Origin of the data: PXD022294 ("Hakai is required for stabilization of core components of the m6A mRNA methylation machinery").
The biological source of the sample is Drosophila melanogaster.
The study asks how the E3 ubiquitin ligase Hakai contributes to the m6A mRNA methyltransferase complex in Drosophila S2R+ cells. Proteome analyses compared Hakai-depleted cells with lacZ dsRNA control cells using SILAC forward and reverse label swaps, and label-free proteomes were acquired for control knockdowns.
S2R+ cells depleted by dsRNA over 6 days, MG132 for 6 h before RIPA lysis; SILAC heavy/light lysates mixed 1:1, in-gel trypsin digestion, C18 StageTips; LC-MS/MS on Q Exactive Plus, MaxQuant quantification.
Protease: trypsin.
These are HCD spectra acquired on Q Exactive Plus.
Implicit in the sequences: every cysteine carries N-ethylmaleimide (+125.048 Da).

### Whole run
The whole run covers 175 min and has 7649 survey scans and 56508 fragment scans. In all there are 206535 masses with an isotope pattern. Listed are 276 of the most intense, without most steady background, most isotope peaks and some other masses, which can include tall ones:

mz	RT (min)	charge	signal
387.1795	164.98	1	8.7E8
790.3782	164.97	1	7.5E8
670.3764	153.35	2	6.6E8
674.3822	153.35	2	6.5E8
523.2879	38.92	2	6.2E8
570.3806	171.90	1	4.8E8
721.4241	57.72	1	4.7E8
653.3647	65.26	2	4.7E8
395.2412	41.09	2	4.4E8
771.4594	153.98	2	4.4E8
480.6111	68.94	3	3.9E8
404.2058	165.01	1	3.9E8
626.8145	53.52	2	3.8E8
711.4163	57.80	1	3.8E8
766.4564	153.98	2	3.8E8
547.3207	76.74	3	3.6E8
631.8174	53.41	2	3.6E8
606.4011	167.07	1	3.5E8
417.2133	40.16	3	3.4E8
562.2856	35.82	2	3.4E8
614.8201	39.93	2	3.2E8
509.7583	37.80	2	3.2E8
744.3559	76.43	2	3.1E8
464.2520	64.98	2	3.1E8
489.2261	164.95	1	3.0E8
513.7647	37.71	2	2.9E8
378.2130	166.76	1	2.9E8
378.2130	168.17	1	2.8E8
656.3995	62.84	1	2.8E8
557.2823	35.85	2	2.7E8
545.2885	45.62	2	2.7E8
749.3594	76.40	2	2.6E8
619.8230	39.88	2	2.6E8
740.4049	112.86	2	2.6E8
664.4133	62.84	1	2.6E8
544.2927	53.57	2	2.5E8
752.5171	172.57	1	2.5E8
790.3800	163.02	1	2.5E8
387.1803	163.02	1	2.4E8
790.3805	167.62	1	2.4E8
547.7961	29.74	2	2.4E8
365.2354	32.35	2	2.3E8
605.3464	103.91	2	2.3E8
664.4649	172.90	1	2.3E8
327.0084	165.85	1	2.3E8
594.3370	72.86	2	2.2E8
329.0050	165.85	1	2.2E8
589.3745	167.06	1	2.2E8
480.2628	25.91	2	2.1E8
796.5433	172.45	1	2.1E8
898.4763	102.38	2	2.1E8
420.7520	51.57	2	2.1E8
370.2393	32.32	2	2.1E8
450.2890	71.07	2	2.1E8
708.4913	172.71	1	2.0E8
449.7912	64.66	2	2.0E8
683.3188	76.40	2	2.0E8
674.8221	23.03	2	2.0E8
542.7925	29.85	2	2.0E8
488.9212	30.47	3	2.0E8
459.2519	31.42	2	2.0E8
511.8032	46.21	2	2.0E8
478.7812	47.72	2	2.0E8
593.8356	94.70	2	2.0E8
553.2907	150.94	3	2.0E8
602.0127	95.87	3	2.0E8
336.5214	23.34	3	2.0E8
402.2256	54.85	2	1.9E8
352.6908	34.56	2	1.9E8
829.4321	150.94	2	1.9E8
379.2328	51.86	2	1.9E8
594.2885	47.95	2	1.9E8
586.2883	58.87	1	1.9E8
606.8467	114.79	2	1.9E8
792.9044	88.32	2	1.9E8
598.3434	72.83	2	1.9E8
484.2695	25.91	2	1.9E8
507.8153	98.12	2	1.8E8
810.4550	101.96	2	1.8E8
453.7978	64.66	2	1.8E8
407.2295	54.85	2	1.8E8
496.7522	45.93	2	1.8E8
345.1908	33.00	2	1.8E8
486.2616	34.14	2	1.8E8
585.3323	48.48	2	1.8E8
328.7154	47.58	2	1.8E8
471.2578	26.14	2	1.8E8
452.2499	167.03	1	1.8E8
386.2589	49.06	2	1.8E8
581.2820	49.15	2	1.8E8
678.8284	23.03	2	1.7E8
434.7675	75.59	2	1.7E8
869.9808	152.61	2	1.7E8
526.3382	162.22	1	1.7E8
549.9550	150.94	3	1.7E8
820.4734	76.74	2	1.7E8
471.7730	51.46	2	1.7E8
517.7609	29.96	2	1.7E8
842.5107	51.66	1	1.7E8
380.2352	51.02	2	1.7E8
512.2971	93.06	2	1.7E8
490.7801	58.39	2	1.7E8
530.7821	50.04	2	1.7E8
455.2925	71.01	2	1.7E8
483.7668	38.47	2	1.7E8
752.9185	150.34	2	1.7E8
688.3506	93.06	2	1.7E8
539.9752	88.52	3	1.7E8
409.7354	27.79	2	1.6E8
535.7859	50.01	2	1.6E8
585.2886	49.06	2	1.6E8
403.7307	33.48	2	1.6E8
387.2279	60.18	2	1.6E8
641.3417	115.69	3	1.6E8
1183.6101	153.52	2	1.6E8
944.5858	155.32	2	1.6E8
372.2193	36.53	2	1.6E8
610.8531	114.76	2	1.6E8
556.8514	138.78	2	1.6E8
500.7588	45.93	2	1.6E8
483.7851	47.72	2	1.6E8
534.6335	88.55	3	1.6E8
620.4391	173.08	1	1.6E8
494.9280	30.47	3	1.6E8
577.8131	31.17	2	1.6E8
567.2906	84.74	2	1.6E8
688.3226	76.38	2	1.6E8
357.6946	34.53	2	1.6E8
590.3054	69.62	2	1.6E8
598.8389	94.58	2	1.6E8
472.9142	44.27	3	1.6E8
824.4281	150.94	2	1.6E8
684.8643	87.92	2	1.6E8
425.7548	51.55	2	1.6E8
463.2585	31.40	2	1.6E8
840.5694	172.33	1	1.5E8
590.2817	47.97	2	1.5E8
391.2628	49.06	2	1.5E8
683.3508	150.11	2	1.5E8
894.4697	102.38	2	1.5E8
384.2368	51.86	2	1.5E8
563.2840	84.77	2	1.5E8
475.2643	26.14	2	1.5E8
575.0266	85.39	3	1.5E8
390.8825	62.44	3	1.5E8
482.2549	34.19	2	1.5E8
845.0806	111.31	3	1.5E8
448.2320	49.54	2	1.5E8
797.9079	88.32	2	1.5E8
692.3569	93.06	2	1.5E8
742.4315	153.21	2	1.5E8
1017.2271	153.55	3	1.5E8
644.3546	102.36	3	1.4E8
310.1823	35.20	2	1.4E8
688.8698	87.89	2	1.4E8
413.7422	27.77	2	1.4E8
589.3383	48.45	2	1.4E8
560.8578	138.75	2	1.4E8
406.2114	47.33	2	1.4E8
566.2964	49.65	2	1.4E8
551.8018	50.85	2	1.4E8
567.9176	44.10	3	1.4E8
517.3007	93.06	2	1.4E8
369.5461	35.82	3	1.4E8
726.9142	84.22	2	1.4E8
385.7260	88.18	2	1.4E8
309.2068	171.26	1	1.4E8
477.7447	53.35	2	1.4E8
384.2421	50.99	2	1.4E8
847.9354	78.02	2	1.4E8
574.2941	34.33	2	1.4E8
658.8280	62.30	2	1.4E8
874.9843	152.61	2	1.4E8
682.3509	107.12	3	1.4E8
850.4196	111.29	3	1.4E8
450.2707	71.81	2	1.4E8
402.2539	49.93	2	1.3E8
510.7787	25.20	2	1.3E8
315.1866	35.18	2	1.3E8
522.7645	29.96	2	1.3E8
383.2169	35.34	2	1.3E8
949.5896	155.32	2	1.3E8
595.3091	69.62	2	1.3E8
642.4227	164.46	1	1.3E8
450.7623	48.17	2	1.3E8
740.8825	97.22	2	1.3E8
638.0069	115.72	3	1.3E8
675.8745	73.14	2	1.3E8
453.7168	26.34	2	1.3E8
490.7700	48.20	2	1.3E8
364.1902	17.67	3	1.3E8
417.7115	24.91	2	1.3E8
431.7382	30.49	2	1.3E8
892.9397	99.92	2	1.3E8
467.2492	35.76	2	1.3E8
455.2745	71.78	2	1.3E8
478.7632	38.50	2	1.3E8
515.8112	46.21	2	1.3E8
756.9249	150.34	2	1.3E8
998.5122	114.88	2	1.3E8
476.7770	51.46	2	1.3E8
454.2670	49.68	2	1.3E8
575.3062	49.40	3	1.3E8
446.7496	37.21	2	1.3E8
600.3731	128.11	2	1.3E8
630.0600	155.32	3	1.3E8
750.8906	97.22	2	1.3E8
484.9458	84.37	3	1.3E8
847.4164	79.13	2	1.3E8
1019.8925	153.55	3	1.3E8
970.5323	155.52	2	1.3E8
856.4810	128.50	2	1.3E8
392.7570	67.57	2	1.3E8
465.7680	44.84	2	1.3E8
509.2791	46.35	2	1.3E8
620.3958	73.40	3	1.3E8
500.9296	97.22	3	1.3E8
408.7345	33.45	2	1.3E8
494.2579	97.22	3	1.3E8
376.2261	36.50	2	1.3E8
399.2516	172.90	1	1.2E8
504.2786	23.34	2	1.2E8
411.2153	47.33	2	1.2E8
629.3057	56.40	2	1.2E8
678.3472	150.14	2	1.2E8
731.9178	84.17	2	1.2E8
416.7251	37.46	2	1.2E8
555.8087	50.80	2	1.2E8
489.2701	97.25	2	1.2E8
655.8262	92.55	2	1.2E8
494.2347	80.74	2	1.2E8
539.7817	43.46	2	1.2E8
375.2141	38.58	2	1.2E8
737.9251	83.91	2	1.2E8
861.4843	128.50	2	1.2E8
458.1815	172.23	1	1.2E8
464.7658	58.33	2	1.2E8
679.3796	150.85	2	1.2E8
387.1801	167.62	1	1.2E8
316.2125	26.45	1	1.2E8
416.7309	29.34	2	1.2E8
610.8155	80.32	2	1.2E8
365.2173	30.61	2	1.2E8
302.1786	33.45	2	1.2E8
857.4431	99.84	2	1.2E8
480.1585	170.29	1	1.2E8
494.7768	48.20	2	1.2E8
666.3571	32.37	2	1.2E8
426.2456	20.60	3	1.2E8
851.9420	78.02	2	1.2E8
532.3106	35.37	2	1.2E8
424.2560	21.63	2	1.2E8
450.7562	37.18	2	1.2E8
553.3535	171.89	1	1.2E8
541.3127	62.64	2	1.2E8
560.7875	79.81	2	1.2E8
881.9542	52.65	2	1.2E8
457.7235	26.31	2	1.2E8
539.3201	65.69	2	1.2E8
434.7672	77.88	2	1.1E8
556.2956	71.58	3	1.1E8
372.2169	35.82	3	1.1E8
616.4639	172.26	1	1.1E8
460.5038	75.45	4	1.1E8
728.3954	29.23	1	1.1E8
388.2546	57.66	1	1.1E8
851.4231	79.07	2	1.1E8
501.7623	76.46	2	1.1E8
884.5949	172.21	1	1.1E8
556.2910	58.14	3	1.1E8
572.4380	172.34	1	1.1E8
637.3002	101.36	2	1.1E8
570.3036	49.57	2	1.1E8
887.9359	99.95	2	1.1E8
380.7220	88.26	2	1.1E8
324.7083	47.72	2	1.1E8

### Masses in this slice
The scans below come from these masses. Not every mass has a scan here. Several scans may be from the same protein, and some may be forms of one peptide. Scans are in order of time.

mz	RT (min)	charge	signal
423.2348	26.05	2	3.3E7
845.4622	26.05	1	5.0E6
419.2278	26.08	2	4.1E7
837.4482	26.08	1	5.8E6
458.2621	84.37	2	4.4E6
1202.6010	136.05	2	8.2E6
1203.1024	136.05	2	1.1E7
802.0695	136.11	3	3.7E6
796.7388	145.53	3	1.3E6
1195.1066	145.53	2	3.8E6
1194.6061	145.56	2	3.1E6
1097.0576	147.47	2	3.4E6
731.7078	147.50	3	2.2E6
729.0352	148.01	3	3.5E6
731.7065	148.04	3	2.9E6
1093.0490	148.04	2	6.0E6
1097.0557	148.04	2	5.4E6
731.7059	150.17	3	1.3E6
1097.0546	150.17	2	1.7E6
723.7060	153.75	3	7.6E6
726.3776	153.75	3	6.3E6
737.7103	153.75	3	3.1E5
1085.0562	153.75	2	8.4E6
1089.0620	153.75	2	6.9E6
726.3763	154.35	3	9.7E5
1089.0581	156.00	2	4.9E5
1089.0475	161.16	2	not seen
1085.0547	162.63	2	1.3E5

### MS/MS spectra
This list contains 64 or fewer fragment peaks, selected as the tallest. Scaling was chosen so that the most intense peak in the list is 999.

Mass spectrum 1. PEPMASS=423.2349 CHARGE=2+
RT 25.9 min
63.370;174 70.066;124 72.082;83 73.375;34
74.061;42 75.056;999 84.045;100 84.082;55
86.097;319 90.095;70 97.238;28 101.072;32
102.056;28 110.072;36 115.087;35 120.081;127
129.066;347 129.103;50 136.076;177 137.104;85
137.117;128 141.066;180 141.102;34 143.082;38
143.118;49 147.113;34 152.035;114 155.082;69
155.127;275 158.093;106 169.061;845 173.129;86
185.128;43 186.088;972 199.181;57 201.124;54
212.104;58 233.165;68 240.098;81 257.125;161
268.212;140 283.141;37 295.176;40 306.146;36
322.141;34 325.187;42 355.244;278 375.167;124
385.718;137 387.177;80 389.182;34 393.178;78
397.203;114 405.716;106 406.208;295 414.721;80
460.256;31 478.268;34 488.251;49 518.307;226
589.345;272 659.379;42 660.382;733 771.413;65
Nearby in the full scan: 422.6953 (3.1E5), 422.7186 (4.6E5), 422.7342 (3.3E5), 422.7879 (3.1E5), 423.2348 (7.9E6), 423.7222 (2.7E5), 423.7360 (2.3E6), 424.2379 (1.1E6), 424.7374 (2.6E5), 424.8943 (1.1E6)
Leading candidate: GQAAYSIK(+8.01) (99%)
Labelled peaks: immonium Q-NH3 (84.05), immonium L/I (86.10), immonium Q (101.07), int. AA-CO (115.09), immonium Y (136.08), y1-H2O (137.12), int. AA (143.08), y1 (155.13), a2 (158.09), b2-NH3 (169.06), int. SI-CO (173.13), b2 (186.09), int. SI (201.12), b3-NH3 (240.10), b3 (257.13), y2 (268.21), y5^2+ (295.18), int. AAY (306.15), int. AYS (322.14), y3 (355.24), y7-H2O^2+ (385.72), int. AAYS (393.18), precursor-NH3^2+ (414.72), y4 (518.31), y5 (589.35), y6 (660.38), y7-NH3 (771.41)

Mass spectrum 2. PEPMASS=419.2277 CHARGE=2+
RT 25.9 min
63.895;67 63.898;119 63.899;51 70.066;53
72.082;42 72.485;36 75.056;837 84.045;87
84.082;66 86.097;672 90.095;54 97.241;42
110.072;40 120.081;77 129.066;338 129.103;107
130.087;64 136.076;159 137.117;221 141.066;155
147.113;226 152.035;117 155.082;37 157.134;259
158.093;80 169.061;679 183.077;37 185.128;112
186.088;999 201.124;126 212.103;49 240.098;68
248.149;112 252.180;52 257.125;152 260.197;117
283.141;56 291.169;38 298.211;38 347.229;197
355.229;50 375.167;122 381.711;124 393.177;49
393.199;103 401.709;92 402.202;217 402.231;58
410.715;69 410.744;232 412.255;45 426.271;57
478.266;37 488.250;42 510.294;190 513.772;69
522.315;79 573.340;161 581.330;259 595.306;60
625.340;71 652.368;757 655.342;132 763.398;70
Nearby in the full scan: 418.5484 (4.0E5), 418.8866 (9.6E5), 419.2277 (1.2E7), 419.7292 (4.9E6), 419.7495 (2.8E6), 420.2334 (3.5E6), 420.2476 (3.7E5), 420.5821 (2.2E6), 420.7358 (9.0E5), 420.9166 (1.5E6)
Against scan 1, this peptide measures about 8.01 Da lighter. The peaks in common include that scan's b2 and b3. Moved by the same mass: scan 1's y1 to 147.11, y2 to 260.20, y3 to 347.23, y4 to 510.29, y5 to 581.33.
Leading candidate: GQAAYSIK (99%)
Labelled peaks: immonium Q-NH3 (84.05), immonium K-NH3 (84.08), immonium L/I (86.10), y1-H2O (129.10), y1-NH3 (130.09), immonium Y (136.08), y1 (147.11), a2 (158.09), b2-NH3 (169.06), b2 (186.09), int. SI (201.12), b3-NH3 (240.10), b3 (257.13), y2 (260.20), y5^2+ (291.17), y3 (347.23), y7-H2O^2+ (381.71), int. AAYS (393.18), precursor-NH3^2+ (410.72), y4 (510.29), y5 (581.33), y6 (652.37), y7-NH3 (763.40)

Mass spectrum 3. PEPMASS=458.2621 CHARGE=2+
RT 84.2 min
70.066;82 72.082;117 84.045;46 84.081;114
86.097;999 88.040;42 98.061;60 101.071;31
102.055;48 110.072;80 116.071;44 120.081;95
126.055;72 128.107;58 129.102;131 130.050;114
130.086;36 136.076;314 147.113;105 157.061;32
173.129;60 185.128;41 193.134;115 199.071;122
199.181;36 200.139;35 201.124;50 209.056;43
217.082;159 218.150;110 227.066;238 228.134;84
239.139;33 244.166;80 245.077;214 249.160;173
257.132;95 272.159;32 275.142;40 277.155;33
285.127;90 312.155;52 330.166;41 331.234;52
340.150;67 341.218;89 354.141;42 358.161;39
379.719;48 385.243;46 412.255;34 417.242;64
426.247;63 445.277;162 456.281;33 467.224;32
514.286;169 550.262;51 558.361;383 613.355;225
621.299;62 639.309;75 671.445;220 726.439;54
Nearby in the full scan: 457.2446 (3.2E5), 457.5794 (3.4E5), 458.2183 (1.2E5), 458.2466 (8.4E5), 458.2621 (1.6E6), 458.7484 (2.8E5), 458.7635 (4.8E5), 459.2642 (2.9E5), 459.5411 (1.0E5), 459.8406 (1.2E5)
Leading candidate: (+42.01)-DSLINIAK (80%)
Labelled peaks: immonium K-NH3 (84.08), immonium L/I (86.10), immonium D (88.04), y1-H2O (129.10), a1 (130.05), y1-NH3 (130.09), y1 (147.11), int. IA (185.13), y2-H2O (200.14), y2-NH3 (201.12), a2 (217.08), y2 (218.15), b2-H2O (227.07), int. IN (228.13), b2 (245.08), a3 (330.17), y3 (331.23), b3-H2O (340.15), int. LIN (341.22), b3 (358.16), int. INIA (412.26), y4 (445.28), y5 (558.36), y6 (671.45)

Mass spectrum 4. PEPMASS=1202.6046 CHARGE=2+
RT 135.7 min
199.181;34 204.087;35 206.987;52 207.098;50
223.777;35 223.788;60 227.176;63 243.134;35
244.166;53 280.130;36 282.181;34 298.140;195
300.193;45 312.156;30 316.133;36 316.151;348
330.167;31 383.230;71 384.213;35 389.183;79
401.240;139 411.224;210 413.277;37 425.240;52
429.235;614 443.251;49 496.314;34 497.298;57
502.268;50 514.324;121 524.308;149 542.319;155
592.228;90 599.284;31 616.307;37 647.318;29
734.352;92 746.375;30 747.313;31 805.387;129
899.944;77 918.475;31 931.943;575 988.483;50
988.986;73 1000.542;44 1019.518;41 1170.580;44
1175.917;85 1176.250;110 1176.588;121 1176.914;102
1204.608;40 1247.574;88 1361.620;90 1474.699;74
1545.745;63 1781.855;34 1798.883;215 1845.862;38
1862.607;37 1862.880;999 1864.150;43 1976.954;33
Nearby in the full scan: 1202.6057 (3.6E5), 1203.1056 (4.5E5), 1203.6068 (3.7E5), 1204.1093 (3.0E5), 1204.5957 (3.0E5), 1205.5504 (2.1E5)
Leading candidate: ESVLIPGYALNCTIASQQM(+15.99)PK (99%)
Labelled peaks: int. LI-CO (199.18), int. LI (227.18), y2 (244.17), int. SVL-H2O (282.18), b3-H2O (298.14), int. SVL (300.19), b3 (316.15), int. PGYA (389.18), a4 (401.24), b4-H2O (411.22), int. SVLI (413.28), b4 (429.24), int. PGYAL (502.27), a5 (514.32), b5-H2O (524.31), b5 (542.32), int. PGYALN (616.31), y5 (647.32), y6 (734.35), y7 (805.39), y16-CH4SO^2+ (899.94), y8 (918.48), y16^2+ (931.94), y17^2+ (988.48), y17^2+ iso1 (988.99), y9 (1019.52), y10 (1247.57), y11 (1361.62), y12 (1474.70), y13 (1545.75), y16-CH4SO (1798.88), y16-NH3 (1845.86), y16 (1862.88)

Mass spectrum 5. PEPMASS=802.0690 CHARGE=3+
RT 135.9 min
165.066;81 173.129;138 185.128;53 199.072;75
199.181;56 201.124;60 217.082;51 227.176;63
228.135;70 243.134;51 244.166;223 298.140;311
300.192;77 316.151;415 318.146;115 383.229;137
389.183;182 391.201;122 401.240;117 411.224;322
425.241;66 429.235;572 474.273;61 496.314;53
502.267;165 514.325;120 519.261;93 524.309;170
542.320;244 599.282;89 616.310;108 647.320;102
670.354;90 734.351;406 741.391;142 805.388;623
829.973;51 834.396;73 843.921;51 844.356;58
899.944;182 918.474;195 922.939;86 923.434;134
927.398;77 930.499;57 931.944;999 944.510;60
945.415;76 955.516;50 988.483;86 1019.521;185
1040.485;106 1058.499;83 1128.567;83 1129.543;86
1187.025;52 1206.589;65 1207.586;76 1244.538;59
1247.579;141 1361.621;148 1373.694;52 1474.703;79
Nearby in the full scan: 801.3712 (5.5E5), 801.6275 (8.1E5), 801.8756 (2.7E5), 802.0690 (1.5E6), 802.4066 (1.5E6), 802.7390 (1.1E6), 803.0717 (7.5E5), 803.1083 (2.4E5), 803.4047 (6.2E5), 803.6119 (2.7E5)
Same neutral mass as scan 4, at another charge and at about the same time. The peaks in common include that scan's y7, y8, y9, y10, y11, y12, y16^2+ and y17^2+.
Leading candidate: ESVLIPGYALNCTIASQQM(+15.99)PK (99%)
Labelled peaks: int. AL (185.13), b2-H2O (199.07), int. LI-CO (199.18), b2 (217.08), int. LI (227.18), int. LN (228.14), y2 (244.17), b3-H2O (298.14), int. SVL (300.19), b3 (316.15), int. PGY (318.15), int. PGYA (389.18), y3 (391.20), a4 (401.24), b4-H2O (411.22), b4 (429.24), int. PGYAL (502.27), a5 (514.33), y4 (519.26), b5-H2O (524.31), b5 (542.32), int. PGYALN (616.31), y5 (647.32), y6-CH4SO (670.35), y6 (734.35), y7-CH4SO (741.39), y7 (805.39), y16-CH4SO^2+ (899.94), y8 (918.47), y16-H2O^2+ (922.94), y16-NH3^2+ (923.43), b9 (930.50), y16^2+ (931.94), y9-CH4SO (955.52), y17^2+ (988.48), y9 (1019.52), y10 (1247.58), y11 (1361.62), y12 (1474.70)

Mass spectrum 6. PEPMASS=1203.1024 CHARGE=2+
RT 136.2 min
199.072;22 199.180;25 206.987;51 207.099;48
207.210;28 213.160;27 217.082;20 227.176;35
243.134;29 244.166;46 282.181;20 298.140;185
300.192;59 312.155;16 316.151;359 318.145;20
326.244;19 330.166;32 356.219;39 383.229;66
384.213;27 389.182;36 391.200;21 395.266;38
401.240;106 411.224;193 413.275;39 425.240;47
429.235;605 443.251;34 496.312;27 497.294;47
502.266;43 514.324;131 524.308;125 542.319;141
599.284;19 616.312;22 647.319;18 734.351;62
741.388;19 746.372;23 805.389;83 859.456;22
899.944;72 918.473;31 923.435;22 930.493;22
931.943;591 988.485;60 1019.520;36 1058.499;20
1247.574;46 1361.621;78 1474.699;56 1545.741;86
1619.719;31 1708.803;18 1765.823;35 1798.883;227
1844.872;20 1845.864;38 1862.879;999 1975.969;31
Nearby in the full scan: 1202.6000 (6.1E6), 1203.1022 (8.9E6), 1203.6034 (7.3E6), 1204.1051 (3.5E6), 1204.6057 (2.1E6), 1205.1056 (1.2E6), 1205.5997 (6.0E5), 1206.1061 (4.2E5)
Leading candidate: ESVLIPGYALNCTIASQQM(+15.99)PK via the M+1 peak (99%)
Labelled peaks: b2-H2O (199.07), int. LI-CO (199.18), int. VL (213.16), b2 (217.08), int. LI (227.18), y2 (244.17), int. SVL-H2O (282.18), b3-H2O (298.14), int. SVL (300.19), b3 (316.15), int. PGY (318.15), int. VLI (326.24), int. PGYA (389.18), y3 (391.20), a4 (401.24), b4-H2O (411.22), int. SVLI (413.28), b4 (429.24), int. PGYAL (502.27), a5 (514.32), b5-H2O (524.31), b5 (542.32), int. PGYALN (616.31), y5 (647.32), y6 (734.35), y7-CH4SO (741.39), y7 (805.39), b8 (859.46), y16-CH4SO^2+ (899.94), y8 (918.47), y16-NH3^2+ (923.44), b9 (930.49), y16^2+ (931.94), y17^2+ (988.49), y9 (1019.52), y10 (1247.57), y11 (1361.62), y12 (1474.70), y13 (1545.74), y14 (1708.80), y15 (1765.82), y16-CH4SO (1798.88), y16-H2O (1844.87), y16-NH3 (1845.86), y16 (1862.88), y17 (1975.97)

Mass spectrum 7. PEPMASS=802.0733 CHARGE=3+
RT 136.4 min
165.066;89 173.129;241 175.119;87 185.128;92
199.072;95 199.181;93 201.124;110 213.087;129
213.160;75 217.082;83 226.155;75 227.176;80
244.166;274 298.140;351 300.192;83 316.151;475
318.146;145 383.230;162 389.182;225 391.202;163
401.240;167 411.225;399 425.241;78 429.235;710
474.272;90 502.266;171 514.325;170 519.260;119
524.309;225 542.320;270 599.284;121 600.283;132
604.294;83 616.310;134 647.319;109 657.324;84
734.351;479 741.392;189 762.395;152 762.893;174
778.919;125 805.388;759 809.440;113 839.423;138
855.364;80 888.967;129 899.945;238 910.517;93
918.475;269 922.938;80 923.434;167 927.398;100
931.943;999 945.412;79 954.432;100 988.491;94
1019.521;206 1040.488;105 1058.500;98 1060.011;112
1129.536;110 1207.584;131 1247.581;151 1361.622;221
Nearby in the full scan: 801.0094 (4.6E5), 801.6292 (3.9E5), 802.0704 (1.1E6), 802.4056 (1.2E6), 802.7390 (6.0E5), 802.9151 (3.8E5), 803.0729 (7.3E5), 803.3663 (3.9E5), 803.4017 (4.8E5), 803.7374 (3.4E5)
The same neutral mass as scan 4, in a different charge state. The peaks in common include scan 4's y6, y7, y8, y9, y10, y11, y16^2+ and y17^2+.
Leading candidate: ESVLIPGYALNCTIASQQM(+15.99)PK (99%)
Labelled peaks: int. AL (185.13), b2-H2O (199.07), int. LI-CO (199.18), int. VL (213.16), b2 (217.08), y2-H2O (226.16), int. LI (227.18), y2 (244.17), b3-H2O (298.14), int. SVL (300.19), b3 (316.15), int. PGY (318.15), int. PGYA (389.18), y3 (391.20), a4 (401.24), b4-H2O (411.23), b4 (429.24), int. PGYAL (502.27), a5 (514.33), y4 (519.26), b5-H2O (524.31), b5 (542.32), int. PGYALN (616.31), y5 (647.32), y6 (734.35), y7-CH4SO (741.39), y7 (805.39), y16-CH4SO^2+ (899.95), y8 (918.48), y16-H2O^2+ (922.94), y16-NH3^2+ (923.43), y16^2+ (931.94), y17^2+ (988.49), y9 (1019.52), y10 (1247.58), y11 (1361.62)

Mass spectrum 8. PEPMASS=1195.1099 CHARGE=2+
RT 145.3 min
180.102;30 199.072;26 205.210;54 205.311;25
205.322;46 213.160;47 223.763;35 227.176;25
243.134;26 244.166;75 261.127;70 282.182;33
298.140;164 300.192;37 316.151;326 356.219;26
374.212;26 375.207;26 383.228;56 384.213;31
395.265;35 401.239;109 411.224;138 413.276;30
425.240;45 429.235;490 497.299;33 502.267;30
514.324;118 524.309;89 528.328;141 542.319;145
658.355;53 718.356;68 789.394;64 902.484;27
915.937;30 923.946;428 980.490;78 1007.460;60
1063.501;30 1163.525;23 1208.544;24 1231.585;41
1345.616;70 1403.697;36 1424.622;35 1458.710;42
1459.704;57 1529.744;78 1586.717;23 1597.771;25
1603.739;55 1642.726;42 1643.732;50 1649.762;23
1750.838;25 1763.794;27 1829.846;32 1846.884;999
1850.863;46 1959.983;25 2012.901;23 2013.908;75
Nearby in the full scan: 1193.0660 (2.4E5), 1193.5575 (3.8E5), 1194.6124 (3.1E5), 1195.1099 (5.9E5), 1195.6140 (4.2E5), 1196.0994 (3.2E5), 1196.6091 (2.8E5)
Leading candidate: ESVLIPGYALNCTIASQQMPK via the M+1 peak (99%)
Labelled peaks: b2-H2O (199.07), int. VL (213.16), int. LI (227.18), y2 (244.17), int. SVL-H2O (282.18), b3-H2O (298.14), int. SVL (300.19), b3 (316.15), y3 (375.21), a4 (401.24), b4-H2O (411.22), int. SVLI (413.28), b4 (429.24), int. PGYAL (502.27), a5 (514.32), b5-H2O (524.31), b5 (542.32), y6 (718.36), y7 (789.39), y8 (902.48), y16^2+ (923.95), y17^2+ (980.49), y10 (1231.59), y11 (1345.62), y12 (1458.71), y12 iso1 (1459.70), y13 (1529.74), y16-NH3 (1829.85), y16 (1846.88), y17 (1959.98)

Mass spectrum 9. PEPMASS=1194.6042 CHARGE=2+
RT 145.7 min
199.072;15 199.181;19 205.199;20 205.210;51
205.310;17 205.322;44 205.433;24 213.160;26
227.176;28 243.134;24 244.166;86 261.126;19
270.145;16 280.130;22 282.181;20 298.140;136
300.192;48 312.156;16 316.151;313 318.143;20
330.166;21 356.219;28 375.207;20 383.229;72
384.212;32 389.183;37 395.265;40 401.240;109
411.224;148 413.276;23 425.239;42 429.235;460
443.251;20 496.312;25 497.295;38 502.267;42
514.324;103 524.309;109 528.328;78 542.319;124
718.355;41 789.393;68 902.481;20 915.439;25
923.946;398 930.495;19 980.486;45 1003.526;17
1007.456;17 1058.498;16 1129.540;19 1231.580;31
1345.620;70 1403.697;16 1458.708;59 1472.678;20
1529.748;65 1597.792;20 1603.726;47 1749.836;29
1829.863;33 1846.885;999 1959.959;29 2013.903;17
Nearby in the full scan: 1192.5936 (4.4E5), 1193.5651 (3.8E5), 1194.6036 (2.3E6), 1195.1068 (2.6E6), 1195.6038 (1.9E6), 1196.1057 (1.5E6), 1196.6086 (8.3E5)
Compared with scan 5, this peptide measures about 15.99 Da lighter. The peaks in common include that scan's b3, b4, b5, b9 and y2. Shifted by that mass: scan 5's y3 to 375.21, y6 to 718.36, y7 to 789.39, y8 to 902.48, y9 to 1003.53.
Leading candidate: ESVLIPGYALNCTIASQQMPK (99%)
Labelled peaks: b2-H2O (199.07), int. LI-CO (199.18), int. VL (213.16), int. LI (227.18), y2 (244.17), int. SVL-H2O (282.18), b3-H2O (298.14), int. SVL (300.19), b3 (316.15), int. PGY (318.14), y3 (375.21), int. PGYA (389.18), a4 (401.24), b4-H2O (411.22), int. SVLI (413.28), b4 (429.24), int. PGYAL (502.27), a5 (514.32), b5-H2O (524.31), b5 (542.32), y6 (718.36), y7 (789.39), y8 (902.48), y16-NH3^2+ (915.44), y16^2+ (923.95), b9 (930.50), y17^2+ (980.49), y9 (1003.53), y10 (1231.58), y11 (1345.62), y12 (1458.71), y13 (1529.75), y15 (1749.84), y16-NH3 (1829.86), y16 (1846.89), y17 (1959.96)

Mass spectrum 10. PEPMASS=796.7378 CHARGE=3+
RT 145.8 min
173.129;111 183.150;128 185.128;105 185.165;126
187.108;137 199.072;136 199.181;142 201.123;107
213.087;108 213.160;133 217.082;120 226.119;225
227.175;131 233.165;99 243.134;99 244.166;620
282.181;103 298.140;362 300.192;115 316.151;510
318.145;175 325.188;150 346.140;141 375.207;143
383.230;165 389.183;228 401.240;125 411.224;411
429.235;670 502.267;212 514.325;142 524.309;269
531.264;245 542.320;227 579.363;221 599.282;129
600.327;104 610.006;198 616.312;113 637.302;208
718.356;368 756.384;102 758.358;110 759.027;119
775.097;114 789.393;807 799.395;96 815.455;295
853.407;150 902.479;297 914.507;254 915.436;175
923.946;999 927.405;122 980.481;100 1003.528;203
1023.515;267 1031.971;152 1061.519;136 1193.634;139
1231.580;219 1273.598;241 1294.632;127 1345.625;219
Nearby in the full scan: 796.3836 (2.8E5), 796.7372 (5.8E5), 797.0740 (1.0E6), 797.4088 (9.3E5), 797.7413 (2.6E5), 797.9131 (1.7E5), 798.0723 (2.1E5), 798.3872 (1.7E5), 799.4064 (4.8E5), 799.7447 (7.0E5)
Same neutral mass as scan 9, at another charge and at about the same time. Recurring here: scan 9's y6, y7, y8, y9, y10, y11, y16^2+ and y17^2+.
Leading candidate: ESVLIPGYALNCTIASQQMPK (99%)
Labelled peaks: int. AL (185.13), int. VL-CO (185.17), int. SV (187.11), b2-H2O (199.07), int. LI-CO (199.18), int. VL (213.16), b2 (217.08), int. LI (227.18), y2 (244.17), int. SVL-H2O (282.18), b3-H2O (298.14), int. SVL (300.19), b3 (316.15), int. PGY (318.15), y3 (375.21), int. PGYA (389.18), a4 (401.24), b4-H2O (411.22), b4 (429.24), y9^2+ (502.27), a5 (514.33), b5-H2O (524.31), b5 (542.32), int. PGYALN (616.31), y6 (718.36), y7 (789.39), y8 (902.48), y16-NH3^2+ (915.44), y16^2+ (923.95), y17^2+ (980.48), y9 (1003.53), y10 (1231.58), y11 (1345.63)

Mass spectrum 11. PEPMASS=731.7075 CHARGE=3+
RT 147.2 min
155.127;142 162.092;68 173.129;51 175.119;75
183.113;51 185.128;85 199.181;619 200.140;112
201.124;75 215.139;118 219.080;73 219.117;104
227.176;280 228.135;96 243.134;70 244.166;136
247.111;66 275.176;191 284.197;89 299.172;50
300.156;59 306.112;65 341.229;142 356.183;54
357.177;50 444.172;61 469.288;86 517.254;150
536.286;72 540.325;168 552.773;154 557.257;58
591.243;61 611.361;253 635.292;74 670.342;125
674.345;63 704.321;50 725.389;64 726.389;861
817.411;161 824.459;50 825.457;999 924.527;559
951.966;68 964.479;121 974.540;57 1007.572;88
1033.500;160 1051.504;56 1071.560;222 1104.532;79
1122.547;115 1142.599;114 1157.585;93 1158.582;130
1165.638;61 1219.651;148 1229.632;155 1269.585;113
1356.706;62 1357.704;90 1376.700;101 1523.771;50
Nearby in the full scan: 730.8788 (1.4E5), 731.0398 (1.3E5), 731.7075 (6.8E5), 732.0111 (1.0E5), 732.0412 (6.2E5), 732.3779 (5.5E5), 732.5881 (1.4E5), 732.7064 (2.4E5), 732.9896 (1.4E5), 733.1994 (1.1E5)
Leading candidate: IIGADAEFFSAM(+15.99)VVDAAQSVK(+8.01) (99%)
Labelled peaks: y1 (155.13), a2 (199.18), int. AM(+15.99) (219.08), int. M(+15.99)V-CO (219.12), b2 (227.18), int. M(+15.99)V (247.11), b3 (284.20), int. SAM(+15.99) (306.11), y3 (341.23), int. IGAD (357.18), y4 (469.29), y10^2+ (536.29), y5 (540.33), y6 (611.36), b7 (670.34), y7 (726.39), b8 (817.41), y8 (825.46), y9 (924.53), b9 (964.48), b10-H2O (1033.50), b10 (1051.50), y10 (1071.56), b11-H2O (1104.53), b11 (1122.55), y11 (1142.60), y12-CH4SO (1165.64), y12 (1229.63), b12 (1269.59), y13 (1376.70), y14 (1523.77)

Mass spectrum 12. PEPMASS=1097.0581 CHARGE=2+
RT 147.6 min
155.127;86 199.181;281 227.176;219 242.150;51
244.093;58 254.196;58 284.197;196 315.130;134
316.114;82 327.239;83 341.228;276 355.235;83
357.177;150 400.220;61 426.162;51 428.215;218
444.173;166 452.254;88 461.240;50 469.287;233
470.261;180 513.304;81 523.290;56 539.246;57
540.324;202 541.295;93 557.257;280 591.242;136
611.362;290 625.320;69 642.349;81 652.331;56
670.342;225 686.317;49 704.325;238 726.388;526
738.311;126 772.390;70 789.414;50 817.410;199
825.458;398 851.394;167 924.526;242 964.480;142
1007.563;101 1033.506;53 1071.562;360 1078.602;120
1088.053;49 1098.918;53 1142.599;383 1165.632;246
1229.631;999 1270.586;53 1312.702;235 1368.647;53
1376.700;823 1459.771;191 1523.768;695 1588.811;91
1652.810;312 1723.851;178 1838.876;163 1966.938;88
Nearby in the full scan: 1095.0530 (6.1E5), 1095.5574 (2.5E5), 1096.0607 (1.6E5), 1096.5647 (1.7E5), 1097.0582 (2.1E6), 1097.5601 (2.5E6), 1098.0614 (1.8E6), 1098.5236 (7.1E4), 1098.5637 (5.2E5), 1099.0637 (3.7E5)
Same neutral mass as scan 11, at another charge and at about the same time. Shared peaks include scan 11's y7, y8, y9, y10, y11, y12, y13 and y14.
Leading candidate: IIGADAEFFSAM(+15.99)VVDAAQSVK(+8.01) (99%)
Labelled peaks: y1 (155.13), a2 (199.18), b2 (227.18), int. IGA (242.15), int. GAD (244.09), y2 (254.20), b3 (284.20), int. GADA (315.13), int. DAE (316.11), a4 (327.24), y3 (341.23), b4 (355.24), int. IGAD (357.18), b5-H2O (452.25), y4 (469.29), b5 (470.26), a6 (513.30), b6-H2O (523.29), y5 (540.32), b6 (541.30), y6 (611.36), a7 (642.35), b7-H2O (652.33), b7 (670.34), y7 (726.39), a8 (789.41), b8 (817.41), y8 (825.46), y9 (924.53), b9 (964.48), y10-CH4SO (1007.56), b10-H2O (1033.51), y10 (1071.56), y11-CH4SO (1078.60), precursor-H2O^2+ (1088.05), y11 (1142.60), y12-CH4SO (1165.63), y12 (1229.63), y13-CH4SO (1312.70), b13 (1368.65), y13 (1376.70), y14-CH4SO (1459.77), y14 (1523.77), y15-CH4SO (1588.81), y15 (1652.81), y16 (1723.85), y17 (1838.88), y19 (1966.94)

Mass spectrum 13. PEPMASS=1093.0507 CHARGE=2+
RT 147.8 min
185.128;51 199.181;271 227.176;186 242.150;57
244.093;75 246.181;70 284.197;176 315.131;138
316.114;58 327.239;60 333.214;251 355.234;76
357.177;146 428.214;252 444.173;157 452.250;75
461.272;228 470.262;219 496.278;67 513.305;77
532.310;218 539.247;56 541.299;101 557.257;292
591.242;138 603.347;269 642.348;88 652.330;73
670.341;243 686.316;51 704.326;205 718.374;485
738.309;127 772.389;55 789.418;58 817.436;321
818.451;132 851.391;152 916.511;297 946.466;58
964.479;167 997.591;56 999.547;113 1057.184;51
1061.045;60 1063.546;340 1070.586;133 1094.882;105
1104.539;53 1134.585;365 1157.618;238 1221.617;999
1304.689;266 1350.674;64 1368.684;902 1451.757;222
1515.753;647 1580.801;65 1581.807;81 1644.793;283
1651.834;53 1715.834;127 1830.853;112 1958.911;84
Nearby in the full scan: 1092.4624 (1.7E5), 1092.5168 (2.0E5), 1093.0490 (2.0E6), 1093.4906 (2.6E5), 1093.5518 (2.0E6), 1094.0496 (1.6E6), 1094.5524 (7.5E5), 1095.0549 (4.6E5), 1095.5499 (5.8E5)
Against scan 11, the neutral mass is about 8.01 Da lighter. Shared peaks include scan 11's b2, b3, b7 and b9. Moved by the same mass: scan 11's y3 to 333.21, y4 to 461.27, y5 to 532.31, y6 to 603.35, y7 to 718.37.
Leading candidate: IIGADAEFFSAM(+15.99)VVDAAQSVK (99%)
Labelled peaks: a2 (199.18), b2 (227.18), int. IGA (242.15), int. GAD (244.09), y2 (246.18), b3 (284.20), int. GADA (315.13), int. DAE (316.11), a4 (327.24), y3 (333.21), b4 (355.23), int. IGAD (357.18), b5-H2O (452.25), y4 (461.27), b5 (470.26), a6 (513.31), y5 (532.31), b6 (541.30), y6 (603.35), a7 (642.35), b7-H2O (652.33), b7 (670.34), y7 (718.37), y8 (817.44), y9 (916.51), b9-H2O (946.47), b9 (964.48), y10-CH4SO (999.55), precursor-CH4SO^2+ (1061.05), y10 (1063.55), y11-CH4SO (1070.59), b11-H2O (1104.54), y11 (1134.59), y12-CH4SO (1157.62), y12 (1221.62), y13-CH4SO (1304.69), y13-H2O (1350.67), y13 (1368.68), y14-CH4SO (1451.76), y14 (1515.75), y15-CH4SO (1580.80), y15-CH4SO iso1 (1581.81), y15 (1644.79), y16-CH4SO (1651.83), y16 (1715.83), y17 (1830.85), y19 (1958.91)

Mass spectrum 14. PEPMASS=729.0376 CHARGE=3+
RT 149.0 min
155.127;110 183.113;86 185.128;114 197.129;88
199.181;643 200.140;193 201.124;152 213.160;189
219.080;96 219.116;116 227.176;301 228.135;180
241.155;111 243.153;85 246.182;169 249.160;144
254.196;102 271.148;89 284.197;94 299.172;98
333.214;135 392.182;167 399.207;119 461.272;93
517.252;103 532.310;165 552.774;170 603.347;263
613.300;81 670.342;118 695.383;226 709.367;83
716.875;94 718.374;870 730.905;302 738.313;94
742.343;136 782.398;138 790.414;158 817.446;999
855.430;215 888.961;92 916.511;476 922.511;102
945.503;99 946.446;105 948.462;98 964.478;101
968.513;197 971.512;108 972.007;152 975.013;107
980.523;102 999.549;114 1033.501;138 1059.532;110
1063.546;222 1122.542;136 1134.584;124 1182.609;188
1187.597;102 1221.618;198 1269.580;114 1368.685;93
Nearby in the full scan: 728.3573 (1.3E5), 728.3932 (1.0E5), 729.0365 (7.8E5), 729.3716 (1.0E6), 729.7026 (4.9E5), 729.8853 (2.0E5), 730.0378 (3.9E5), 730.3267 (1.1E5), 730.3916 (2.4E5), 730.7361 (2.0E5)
Same neutral mass as scan 13, at another charge. The peaks in common include that scan's y6, y7, y8, y9, y10, y11, y12 and y13.
Leading candidate: IIGADAEFFSAM(+15.99)VVDAAQSVK (99%)
Labelled peaks: a2 (199.18), int. AM(+15.99) (219.08), b2 (227.18), y2 (246.18), b3 (284.20), y3 (333.21), y4 (461.27), y5 (532.31), y6 (603.35), b7 (670.34), y7 (718.37), y8 (817.45), y9 (916.51), b9 (964.48), y10-CH4SO (999.55), b10-H2O (1033.50), y10 (1063.55), b11 (1122.54), y11 (1134.58), y12 (1221.62), b12 (1269.58), y13 (1368.69)

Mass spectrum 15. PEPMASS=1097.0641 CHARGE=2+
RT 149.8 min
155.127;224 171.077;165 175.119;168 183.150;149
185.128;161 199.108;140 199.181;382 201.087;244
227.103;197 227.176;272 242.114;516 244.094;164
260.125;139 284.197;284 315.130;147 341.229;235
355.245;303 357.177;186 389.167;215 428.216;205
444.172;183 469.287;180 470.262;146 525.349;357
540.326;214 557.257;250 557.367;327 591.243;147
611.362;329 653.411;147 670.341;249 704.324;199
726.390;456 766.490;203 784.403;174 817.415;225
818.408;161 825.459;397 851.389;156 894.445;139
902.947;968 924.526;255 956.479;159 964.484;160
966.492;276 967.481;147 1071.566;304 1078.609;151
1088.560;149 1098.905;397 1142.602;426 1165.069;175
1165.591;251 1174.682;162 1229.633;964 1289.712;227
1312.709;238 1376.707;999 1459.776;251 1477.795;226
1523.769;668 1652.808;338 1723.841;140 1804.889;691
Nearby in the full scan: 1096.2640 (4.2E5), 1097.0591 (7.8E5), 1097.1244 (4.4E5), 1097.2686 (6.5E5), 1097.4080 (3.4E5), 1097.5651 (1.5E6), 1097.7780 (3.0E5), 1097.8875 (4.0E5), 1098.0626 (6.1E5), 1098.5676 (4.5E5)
Same precursor as scan 12, but 2 min later. Recurring here: that scan's y9, y10, y11, y12, y13, y14, y15 and y16.
Leading candidate: IIGADAEFFSAM(+15.99)VVDAAQSVK(+8.01) (90%)
Labelled peaks: y1 (155.13), a2 (199.18), int. AE (201.09), b2 (227.18), int. GAD (244.09), b3 (284.20), int. GADA (315.13), y3 (341.23), int. IGAD (357.18), y4 (469.29), b5 (470.26), y5 (540.33), y6 (611.36), b7 (670.34), y7 (726.39), b8 (817.42), y8 (825.46), y9 (924.53), b9 (964.48), y10 (1071.57), y11 (1142.60), y12 (1229.63), y13-CH4SO (1312.71), y13 (1376.71), y14-CH4SO (1459.78), y14 (1523.77), y15 (1652.81), y16 (1723.84)

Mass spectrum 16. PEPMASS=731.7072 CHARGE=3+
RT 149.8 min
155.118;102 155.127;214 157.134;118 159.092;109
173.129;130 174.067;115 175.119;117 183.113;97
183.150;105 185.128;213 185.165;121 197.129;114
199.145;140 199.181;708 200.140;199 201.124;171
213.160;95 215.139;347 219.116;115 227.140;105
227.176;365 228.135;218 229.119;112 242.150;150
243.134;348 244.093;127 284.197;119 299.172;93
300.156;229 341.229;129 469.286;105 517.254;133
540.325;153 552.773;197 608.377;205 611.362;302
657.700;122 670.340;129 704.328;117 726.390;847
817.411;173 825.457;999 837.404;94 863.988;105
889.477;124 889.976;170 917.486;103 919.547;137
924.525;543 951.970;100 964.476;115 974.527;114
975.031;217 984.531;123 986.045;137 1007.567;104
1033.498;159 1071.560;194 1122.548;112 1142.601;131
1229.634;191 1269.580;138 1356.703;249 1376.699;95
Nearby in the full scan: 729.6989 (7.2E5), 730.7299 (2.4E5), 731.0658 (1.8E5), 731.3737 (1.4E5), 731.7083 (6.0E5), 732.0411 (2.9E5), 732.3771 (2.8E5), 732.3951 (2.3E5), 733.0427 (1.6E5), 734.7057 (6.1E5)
Same precursor as scan 11, but 3 min later. Shared peaks include scan 11's y6, y7, y8, y9, y10, y11, y12 and y13.
Leading candidate: IIGADAEFFSAM(+15.99)VVDAAQSVK(+8.01) (99%)
Labelled peaks: y1 (155.13), int. VV (199.15), a2 (199.18), b2 (227.18), int. IGA (242.15), int. GAD (244.09), b3 (284.20), y3 (341.23), y4 (469.29), y5 (540.33), y6 (611.36), b7 (670.34), y7 (726.39), b8 (817.41), y8 (825.46), y9 (924.53), b9 (964.48), y10-CH4SO (1007.57), b10-H2O (1033.50), y10 (1071.56), b11 (1122.55), y11 (1142.60), y12 (1229.63), b12 (1269.58), y13 (1376.70)

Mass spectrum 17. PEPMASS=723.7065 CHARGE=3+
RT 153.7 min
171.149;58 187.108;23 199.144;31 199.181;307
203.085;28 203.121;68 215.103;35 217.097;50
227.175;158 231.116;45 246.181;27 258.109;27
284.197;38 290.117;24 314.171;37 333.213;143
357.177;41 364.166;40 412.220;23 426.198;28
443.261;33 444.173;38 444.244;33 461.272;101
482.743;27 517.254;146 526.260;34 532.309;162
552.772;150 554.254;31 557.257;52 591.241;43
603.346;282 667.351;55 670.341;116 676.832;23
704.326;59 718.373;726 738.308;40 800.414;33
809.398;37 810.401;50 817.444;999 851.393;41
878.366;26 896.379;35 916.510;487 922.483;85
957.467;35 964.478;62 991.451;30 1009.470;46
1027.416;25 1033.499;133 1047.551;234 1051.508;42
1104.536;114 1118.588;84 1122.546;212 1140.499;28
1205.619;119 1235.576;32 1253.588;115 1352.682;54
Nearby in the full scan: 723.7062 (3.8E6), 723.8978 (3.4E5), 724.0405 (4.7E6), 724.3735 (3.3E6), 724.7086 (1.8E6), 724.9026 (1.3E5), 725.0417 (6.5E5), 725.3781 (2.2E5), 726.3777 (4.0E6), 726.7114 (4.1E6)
Against scan 13, the neutral mass is about 15.99 Da lighter. Recurring here: that scan's y2, y3, y4, y5, y6, y7, y8 and y9. Moved by the same mass: that scan's y10 to 1047.55, y11 to 1118.59, y12 to 1205.62.
Leading candidate: IIGADAEFFSAMVVDAAQSVK (99%)
Labelled peaks: int. VV-CO (171.15), int. SV (187.11), int. VV (199.14), a2 (199.18), int. AM (203.09), int. MV-CO (203.12), int. VD (215.10), b2 (227.18), int. MV (231.12), y2 (246.18), int. ADA (258.11), b3 (284.20), int. SAM (290.12), int. VVD (314.17), y3 (333.21), int. IGAD (357.18), y4-H2O (443.26), y4-NH3 (444.24), y4 (461.27), y5 (532.31), y6 (603.35), b7 (670.34), y7 (718.37), y8-NH3 (800.41), y8 (817.44), y9 (916.51), b9 (964.48), b10-H2O (1033.50), y10 (1047.55), b10 (1051.51), b11-H2O (1104.54), y11 (1118.59), b11 (1122.55), y12 (1205.62), b12-H2O (1235.58), b12 (1253.59)

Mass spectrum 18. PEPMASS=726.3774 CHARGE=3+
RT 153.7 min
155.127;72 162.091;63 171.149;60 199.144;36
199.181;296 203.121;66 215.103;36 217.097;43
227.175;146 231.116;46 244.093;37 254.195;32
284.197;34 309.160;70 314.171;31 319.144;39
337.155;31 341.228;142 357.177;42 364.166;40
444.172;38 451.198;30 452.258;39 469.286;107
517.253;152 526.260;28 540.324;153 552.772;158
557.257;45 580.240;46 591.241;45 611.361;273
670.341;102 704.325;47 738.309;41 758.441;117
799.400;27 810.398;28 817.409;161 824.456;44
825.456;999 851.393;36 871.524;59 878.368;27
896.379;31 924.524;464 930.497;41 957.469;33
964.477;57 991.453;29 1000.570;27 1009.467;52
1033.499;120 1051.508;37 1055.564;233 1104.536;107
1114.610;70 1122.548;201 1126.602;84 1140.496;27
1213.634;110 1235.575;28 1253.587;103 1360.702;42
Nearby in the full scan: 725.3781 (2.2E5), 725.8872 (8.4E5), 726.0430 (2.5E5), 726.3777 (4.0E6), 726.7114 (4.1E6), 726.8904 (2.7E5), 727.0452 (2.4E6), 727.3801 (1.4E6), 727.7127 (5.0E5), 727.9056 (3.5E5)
Against scan 17, the neutral mass is about 8.01 Da heavier. Shared peaks include scan 17's b2, b3, b7, b9, b10, b11 and b12. Shifted by that mass: scan 17's y2 to 254.20, y3 to 341.23, y4 to 469.29, y5 to 540.32, y6 to 611.36.
Leading candidate: IIGADAEFFSAMVVDAAQSVK(+8.01) (99%)
Labelled peaks: y1 (155.13), int. VV-CO (171.15), int. VV (199.14), a2 (199.18), int. MV-CO (203.12), int. VD (215.10), b2 (227.18), int. MV (231.12), int. GAD (244.09), y2 (254.20), b3 (284.20), int. VVD (314.17), y3 (341.23), int. IGAD (357.18), y4 (469.29), y5 (540.32), y6 (611.36), b7 (670.34), b8-H2O (799.40), y15-NH3^2+ (810.40), b8 (817.41), y8 (825.46), y9 (924.52), b9 (964.48), b10-H2O (1033.50), b10 (1051.51), y10 (1055.56), b11-H2O (1104.54), b11 (1122.55), y11 (1126.60), y12 (1213.63), b12-H2O (1235.58), b12 (1253.59), y13 (1360.70)

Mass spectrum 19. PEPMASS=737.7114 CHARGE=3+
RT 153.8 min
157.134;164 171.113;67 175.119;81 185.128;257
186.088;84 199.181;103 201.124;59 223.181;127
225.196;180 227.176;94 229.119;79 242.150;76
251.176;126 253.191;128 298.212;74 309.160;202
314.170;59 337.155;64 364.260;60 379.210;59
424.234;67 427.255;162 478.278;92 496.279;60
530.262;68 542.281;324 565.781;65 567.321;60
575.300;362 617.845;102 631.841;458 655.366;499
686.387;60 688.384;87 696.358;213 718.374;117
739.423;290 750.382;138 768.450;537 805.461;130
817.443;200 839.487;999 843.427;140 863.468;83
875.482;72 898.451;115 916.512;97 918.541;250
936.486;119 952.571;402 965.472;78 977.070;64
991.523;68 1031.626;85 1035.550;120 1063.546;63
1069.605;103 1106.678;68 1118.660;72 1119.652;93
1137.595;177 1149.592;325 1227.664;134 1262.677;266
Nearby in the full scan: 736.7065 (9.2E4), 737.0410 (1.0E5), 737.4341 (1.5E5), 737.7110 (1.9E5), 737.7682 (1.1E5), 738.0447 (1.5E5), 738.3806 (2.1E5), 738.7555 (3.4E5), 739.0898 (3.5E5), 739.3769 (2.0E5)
Leading candidate: (+26.02)-IIGADAEFFSAM(+15.99)VVDAAQSVK (40%)
Labelled peaks: a2 (225.20), b2 (253.19), b5 (496.28), b7 (696.36), y7 (718.37), y8 (817.44), b8 (843.43), y9 (916.51), y10 (1063.55)

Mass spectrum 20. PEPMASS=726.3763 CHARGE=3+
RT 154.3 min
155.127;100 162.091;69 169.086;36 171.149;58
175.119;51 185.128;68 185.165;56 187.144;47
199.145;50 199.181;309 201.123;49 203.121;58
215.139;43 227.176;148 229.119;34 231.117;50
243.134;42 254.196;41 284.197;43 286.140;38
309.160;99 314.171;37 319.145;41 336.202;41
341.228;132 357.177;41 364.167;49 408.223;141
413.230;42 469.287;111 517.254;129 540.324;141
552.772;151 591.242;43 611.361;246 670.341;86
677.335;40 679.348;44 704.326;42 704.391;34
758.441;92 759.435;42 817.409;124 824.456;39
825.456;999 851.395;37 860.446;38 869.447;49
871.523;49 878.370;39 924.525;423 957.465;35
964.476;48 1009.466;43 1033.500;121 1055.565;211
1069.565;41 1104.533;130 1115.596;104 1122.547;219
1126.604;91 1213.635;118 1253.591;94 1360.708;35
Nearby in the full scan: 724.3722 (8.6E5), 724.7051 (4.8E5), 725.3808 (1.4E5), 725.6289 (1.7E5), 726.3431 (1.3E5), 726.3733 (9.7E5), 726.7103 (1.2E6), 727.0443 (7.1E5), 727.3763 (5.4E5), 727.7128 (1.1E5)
The same precursor as scan 18. The peaks in common include scan 18's y5, y6, y8, y9, y10, y11, y12 and y13.
Leading candidate: IIGADAEFFSAMVVDAAQSVK(+8.01) (99%)
Labelled peaks: y1 (155.13), int. VV-CO (171.15), int. VV (199.15), a2 (199.18), int. MV-CO (203.12), b2 (227.18), int. MV (231.12), y2 (254.20), b3 (284.20), int. VDA (286.14), int. VVD (314.17), y3 (341.23), int. IGAD (357.18), y8^2+ (413.23), y4 (469.29), y5 (540.32), y6 (611.36), b7 (670.34), b8 (817.41), y8 (825.46), y9 (924.53), b9 (964.48), b10-H2O (1033.50), y10 (1055.57), b11-H2O (1104.53), b11 (1122.55), y11 (1126.60), y12 (1213.64), b12 (1253.59), y13 (1360.71)

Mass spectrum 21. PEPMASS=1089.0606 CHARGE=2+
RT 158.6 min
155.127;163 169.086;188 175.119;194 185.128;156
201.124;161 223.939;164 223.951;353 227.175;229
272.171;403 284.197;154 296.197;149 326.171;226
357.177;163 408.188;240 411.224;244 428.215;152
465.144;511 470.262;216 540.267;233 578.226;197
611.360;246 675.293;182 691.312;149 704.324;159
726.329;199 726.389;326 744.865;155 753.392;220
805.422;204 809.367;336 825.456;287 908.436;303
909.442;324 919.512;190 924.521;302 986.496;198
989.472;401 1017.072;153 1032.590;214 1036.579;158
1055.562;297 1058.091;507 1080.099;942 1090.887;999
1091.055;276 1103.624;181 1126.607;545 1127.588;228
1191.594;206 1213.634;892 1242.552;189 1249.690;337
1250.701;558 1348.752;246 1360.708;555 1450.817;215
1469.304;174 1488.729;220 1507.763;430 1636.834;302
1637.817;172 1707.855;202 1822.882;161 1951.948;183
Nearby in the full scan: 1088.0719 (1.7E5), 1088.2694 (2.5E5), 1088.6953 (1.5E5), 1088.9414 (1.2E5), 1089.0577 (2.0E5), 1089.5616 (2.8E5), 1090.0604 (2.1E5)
The same neutral mass as scan 20, at another charge, but 4 min later. Recurring here: that scan's y1, y6, y8, y9, y10, y11, y12 and y13.
Leading candidate: IIGADAEFFSAMVVDAAQSVK(+8.01) (99%)
Labelled peaks: y1 (155.13), b2 (227.18), b3 (284.20), int. IGAD (357.18), b5 (470.26), y6 (611.36), y7 (726.39), y8 (825.46), y9 (924.52), y10 (1055.56), y11 (1126.61), y12 (1213.63), y13 (1360.71), y14 (1507.76), y15 (1636.83), y16 (1707.86), y17 (1822.88)

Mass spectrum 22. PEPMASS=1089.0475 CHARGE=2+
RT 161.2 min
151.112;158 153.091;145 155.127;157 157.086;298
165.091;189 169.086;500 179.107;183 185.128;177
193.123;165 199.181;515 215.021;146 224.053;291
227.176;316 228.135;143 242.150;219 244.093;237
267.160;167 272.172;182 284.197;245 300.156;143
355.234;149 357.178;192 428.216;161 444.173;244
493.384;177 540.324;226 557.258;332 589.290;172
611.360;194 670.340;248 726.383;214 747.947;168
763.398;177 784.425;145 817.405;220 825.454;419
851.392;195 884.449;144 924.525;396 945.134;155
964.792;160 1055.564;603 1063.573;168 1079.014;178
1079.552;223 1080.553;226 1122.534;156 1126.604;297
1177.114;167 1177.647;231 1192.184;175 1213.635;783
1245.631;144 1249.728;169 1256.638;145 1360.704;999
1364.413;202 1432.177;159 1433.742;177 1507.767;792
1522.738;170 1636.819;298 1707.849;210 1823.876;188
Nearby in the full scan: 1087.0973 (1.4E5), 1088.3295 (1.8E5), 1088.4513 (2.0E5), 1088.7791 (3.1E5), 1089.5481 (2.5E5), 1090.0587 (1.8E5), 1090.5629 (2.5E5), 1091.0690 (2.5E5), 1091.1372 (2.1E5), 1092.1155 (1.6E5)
The same precursor as scan 21, but 3 min later. Recurring here: that scan's y9, y10, y11, y12, y13, y14, y15 and y16.
Leading candidate: IIGADAEFFSAMVVDAAQSVK(+8.01) (90%)
Labelled peaks: y1 (155.13), a2 (199.18), b2 (227.18), int. IGA (242.15), int. GAD (244.09), b3 (284.20), b4 (355.23), int. IGAD (357.18), y5 (540.32), y6 (611.36), b7 (670.34), y7 (726.38), b8 (817.41), y8 (825.45), y9 (924.53), y10 (1055.56), precursor-NH3^2+ (1080.55), y11 (1126.60), y12 (1213.64), y13 (1360.70), y14 (1507.77), y15 (1636.82), y16 (1707.85)

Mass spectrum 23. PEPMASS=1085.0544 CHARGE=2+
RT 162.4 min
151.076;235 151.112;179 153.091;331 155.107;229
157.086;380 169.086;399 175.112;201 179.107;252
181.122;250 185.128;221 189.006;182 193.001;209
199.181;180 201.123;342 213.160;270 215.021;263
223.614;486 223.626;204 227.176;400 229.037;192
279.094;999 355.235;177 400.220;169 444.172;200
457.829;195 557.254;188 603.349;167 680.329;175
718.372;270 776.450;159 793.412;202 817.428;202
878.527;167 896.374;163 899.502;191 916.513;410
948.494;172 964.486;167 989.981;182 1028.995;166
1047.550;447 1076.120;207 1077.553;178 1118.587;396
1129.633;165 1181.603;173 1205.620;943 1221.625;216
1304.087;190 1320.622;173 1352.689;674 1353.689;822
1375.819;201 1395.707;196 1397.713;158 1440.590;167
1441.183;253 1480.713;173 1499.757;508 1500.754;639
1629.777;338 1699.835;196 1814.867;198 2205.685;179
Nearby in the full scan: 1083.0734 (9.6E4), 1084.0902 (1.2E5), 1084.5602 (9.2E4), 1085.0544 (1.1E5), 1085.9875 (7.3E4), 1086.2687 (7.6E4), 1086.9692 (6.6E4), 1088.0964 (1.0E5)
The same neutral mass as scan 17, at another charge, but 9 min later. Recurring here: that scan's b2, b9, y6, y7, y9, y10, y11 and y12.
Leading candidate: IIGADAEFFSAMVVDAAQSVK (99%)
Labelled peaks: a2 (199.18), b2 (227.18), b4 (355.24), y6 (603.35), y7 (718.37), y9 (916.51), b9 (964.49), y10 (1047.55), y11 (1118.59), y12 (1205.62), y13 (1352.69), y13 iso1 (1353.69), y14 (1499.76), y14 iso1 (1500.75), y16 (1699.84), y17 (1814.87)

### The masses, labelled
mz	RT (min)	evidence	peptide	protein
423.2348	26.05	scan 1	GQAAYSIK(+8.01)	CCT1
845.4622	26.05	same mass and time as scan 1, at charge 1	GQAAYSIK(+8.01)	CCT1
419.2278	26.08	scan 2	GQAAYSIK	CCT1
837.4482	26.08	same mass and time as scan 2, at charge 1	GQAAYSIK	CCT1
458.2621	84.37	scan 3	(+42.01)-DSLINIAK (uncertain)	CCT1, if the peptide is right
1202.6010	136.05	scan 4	ESVLIPGYALNCTIASQQM(+15.99)PK	CCT1
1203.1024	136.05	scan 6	ESVLIPGYALNCTIASQQM(+15.99)PK via the M+1 peak	CCT1
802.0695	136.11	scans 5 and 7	ESVLIPGYALNCTIASQQM(+15.99)PK	CCT1
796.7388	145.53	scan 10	ESVLIPGYALNCTIASQQMPK	CCT1
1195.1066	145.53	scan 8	ESVLIPGYALNCTIASQQMPK via the M+1 peak	CCT1
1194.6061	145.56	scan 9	ESVLIPGYALNCTIASQQMPK	CCT1
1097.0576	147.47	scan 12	IIGADAEFFSAM(+15.99)VVDAAQSVK(+8.01)	CCT1
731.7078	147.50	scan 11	IIGADAEFFSAM(+15.99)VVDAAQSVK(+8.01)	CCT1
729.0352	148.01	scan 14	IIGADAEFFSAM(+15.99)VVDAAQSVK	CCT1
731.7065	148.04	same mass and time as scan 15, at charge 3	IIGADAEFFSAM(+15.99)VVDAAQSVK(+8.01)	CCT1
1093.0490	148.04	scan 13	IIGADAEFFSAM(+15.99)VVDAAQSVK	CCT1
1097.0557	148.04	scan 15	IIGADAEFFSAM(+15.99)VVDAAQSVK(+8.01)	CCT1
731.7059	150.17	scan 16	IIGADAEFFSAM(+15.99)VVDAAQSVK(+8.01)	CCT1
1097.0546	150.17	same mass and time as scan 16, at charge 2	IIGADAEFFSAM(+15.99)VVDAAQSVK(+8.01)	CCT1
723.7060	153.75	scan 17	IIGADAEFFSAMVVDAAQSVK	CCT1
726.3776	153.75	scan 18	IIGADAEFFSAMVVDAAQSVK(+8.01)	CCT1
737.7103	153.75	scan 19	(+26.02)-IIGADAEFFSAM(+15.99)VVDAAQSVK (only a guess)	CCT1, if the peptide is right
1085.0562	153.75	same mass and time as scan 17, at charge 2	IIGADAEFFSAMVVDAAQSVK	CCT1
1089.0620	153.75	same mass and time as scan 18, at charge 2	IIGADAEFFSAMVVDAAQSVK(+8.01)	CCT1
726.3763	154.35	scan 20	IIGADAEFFSAMVVDAAQSVK(+8.01)	CCT1
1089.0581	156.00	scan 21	IIGADAEFFSAMVVDAAQSVK(+8.01)	CCT1
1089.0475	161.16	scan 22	IIGADAEFFSAMVVDAAQSVK(+8.01)	CCT1
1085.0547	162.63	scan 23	IIGADAEFFSAMVVDAAQSVK	CCT1

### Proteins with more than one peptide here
- Scans 1, 2, 4, 5, 6, 7, 8, 9, 10, 11, 12, 13, 14, 15, 16, 17, 18, 20, 21, 22 and 23: 3 peptides of T-complex protein 1 subunit alpha (CCT1, P12613). These scans cover residues 163-183, 189-196 and 210-230 of its 557 residues. Scans 3 and 19 may belong here too.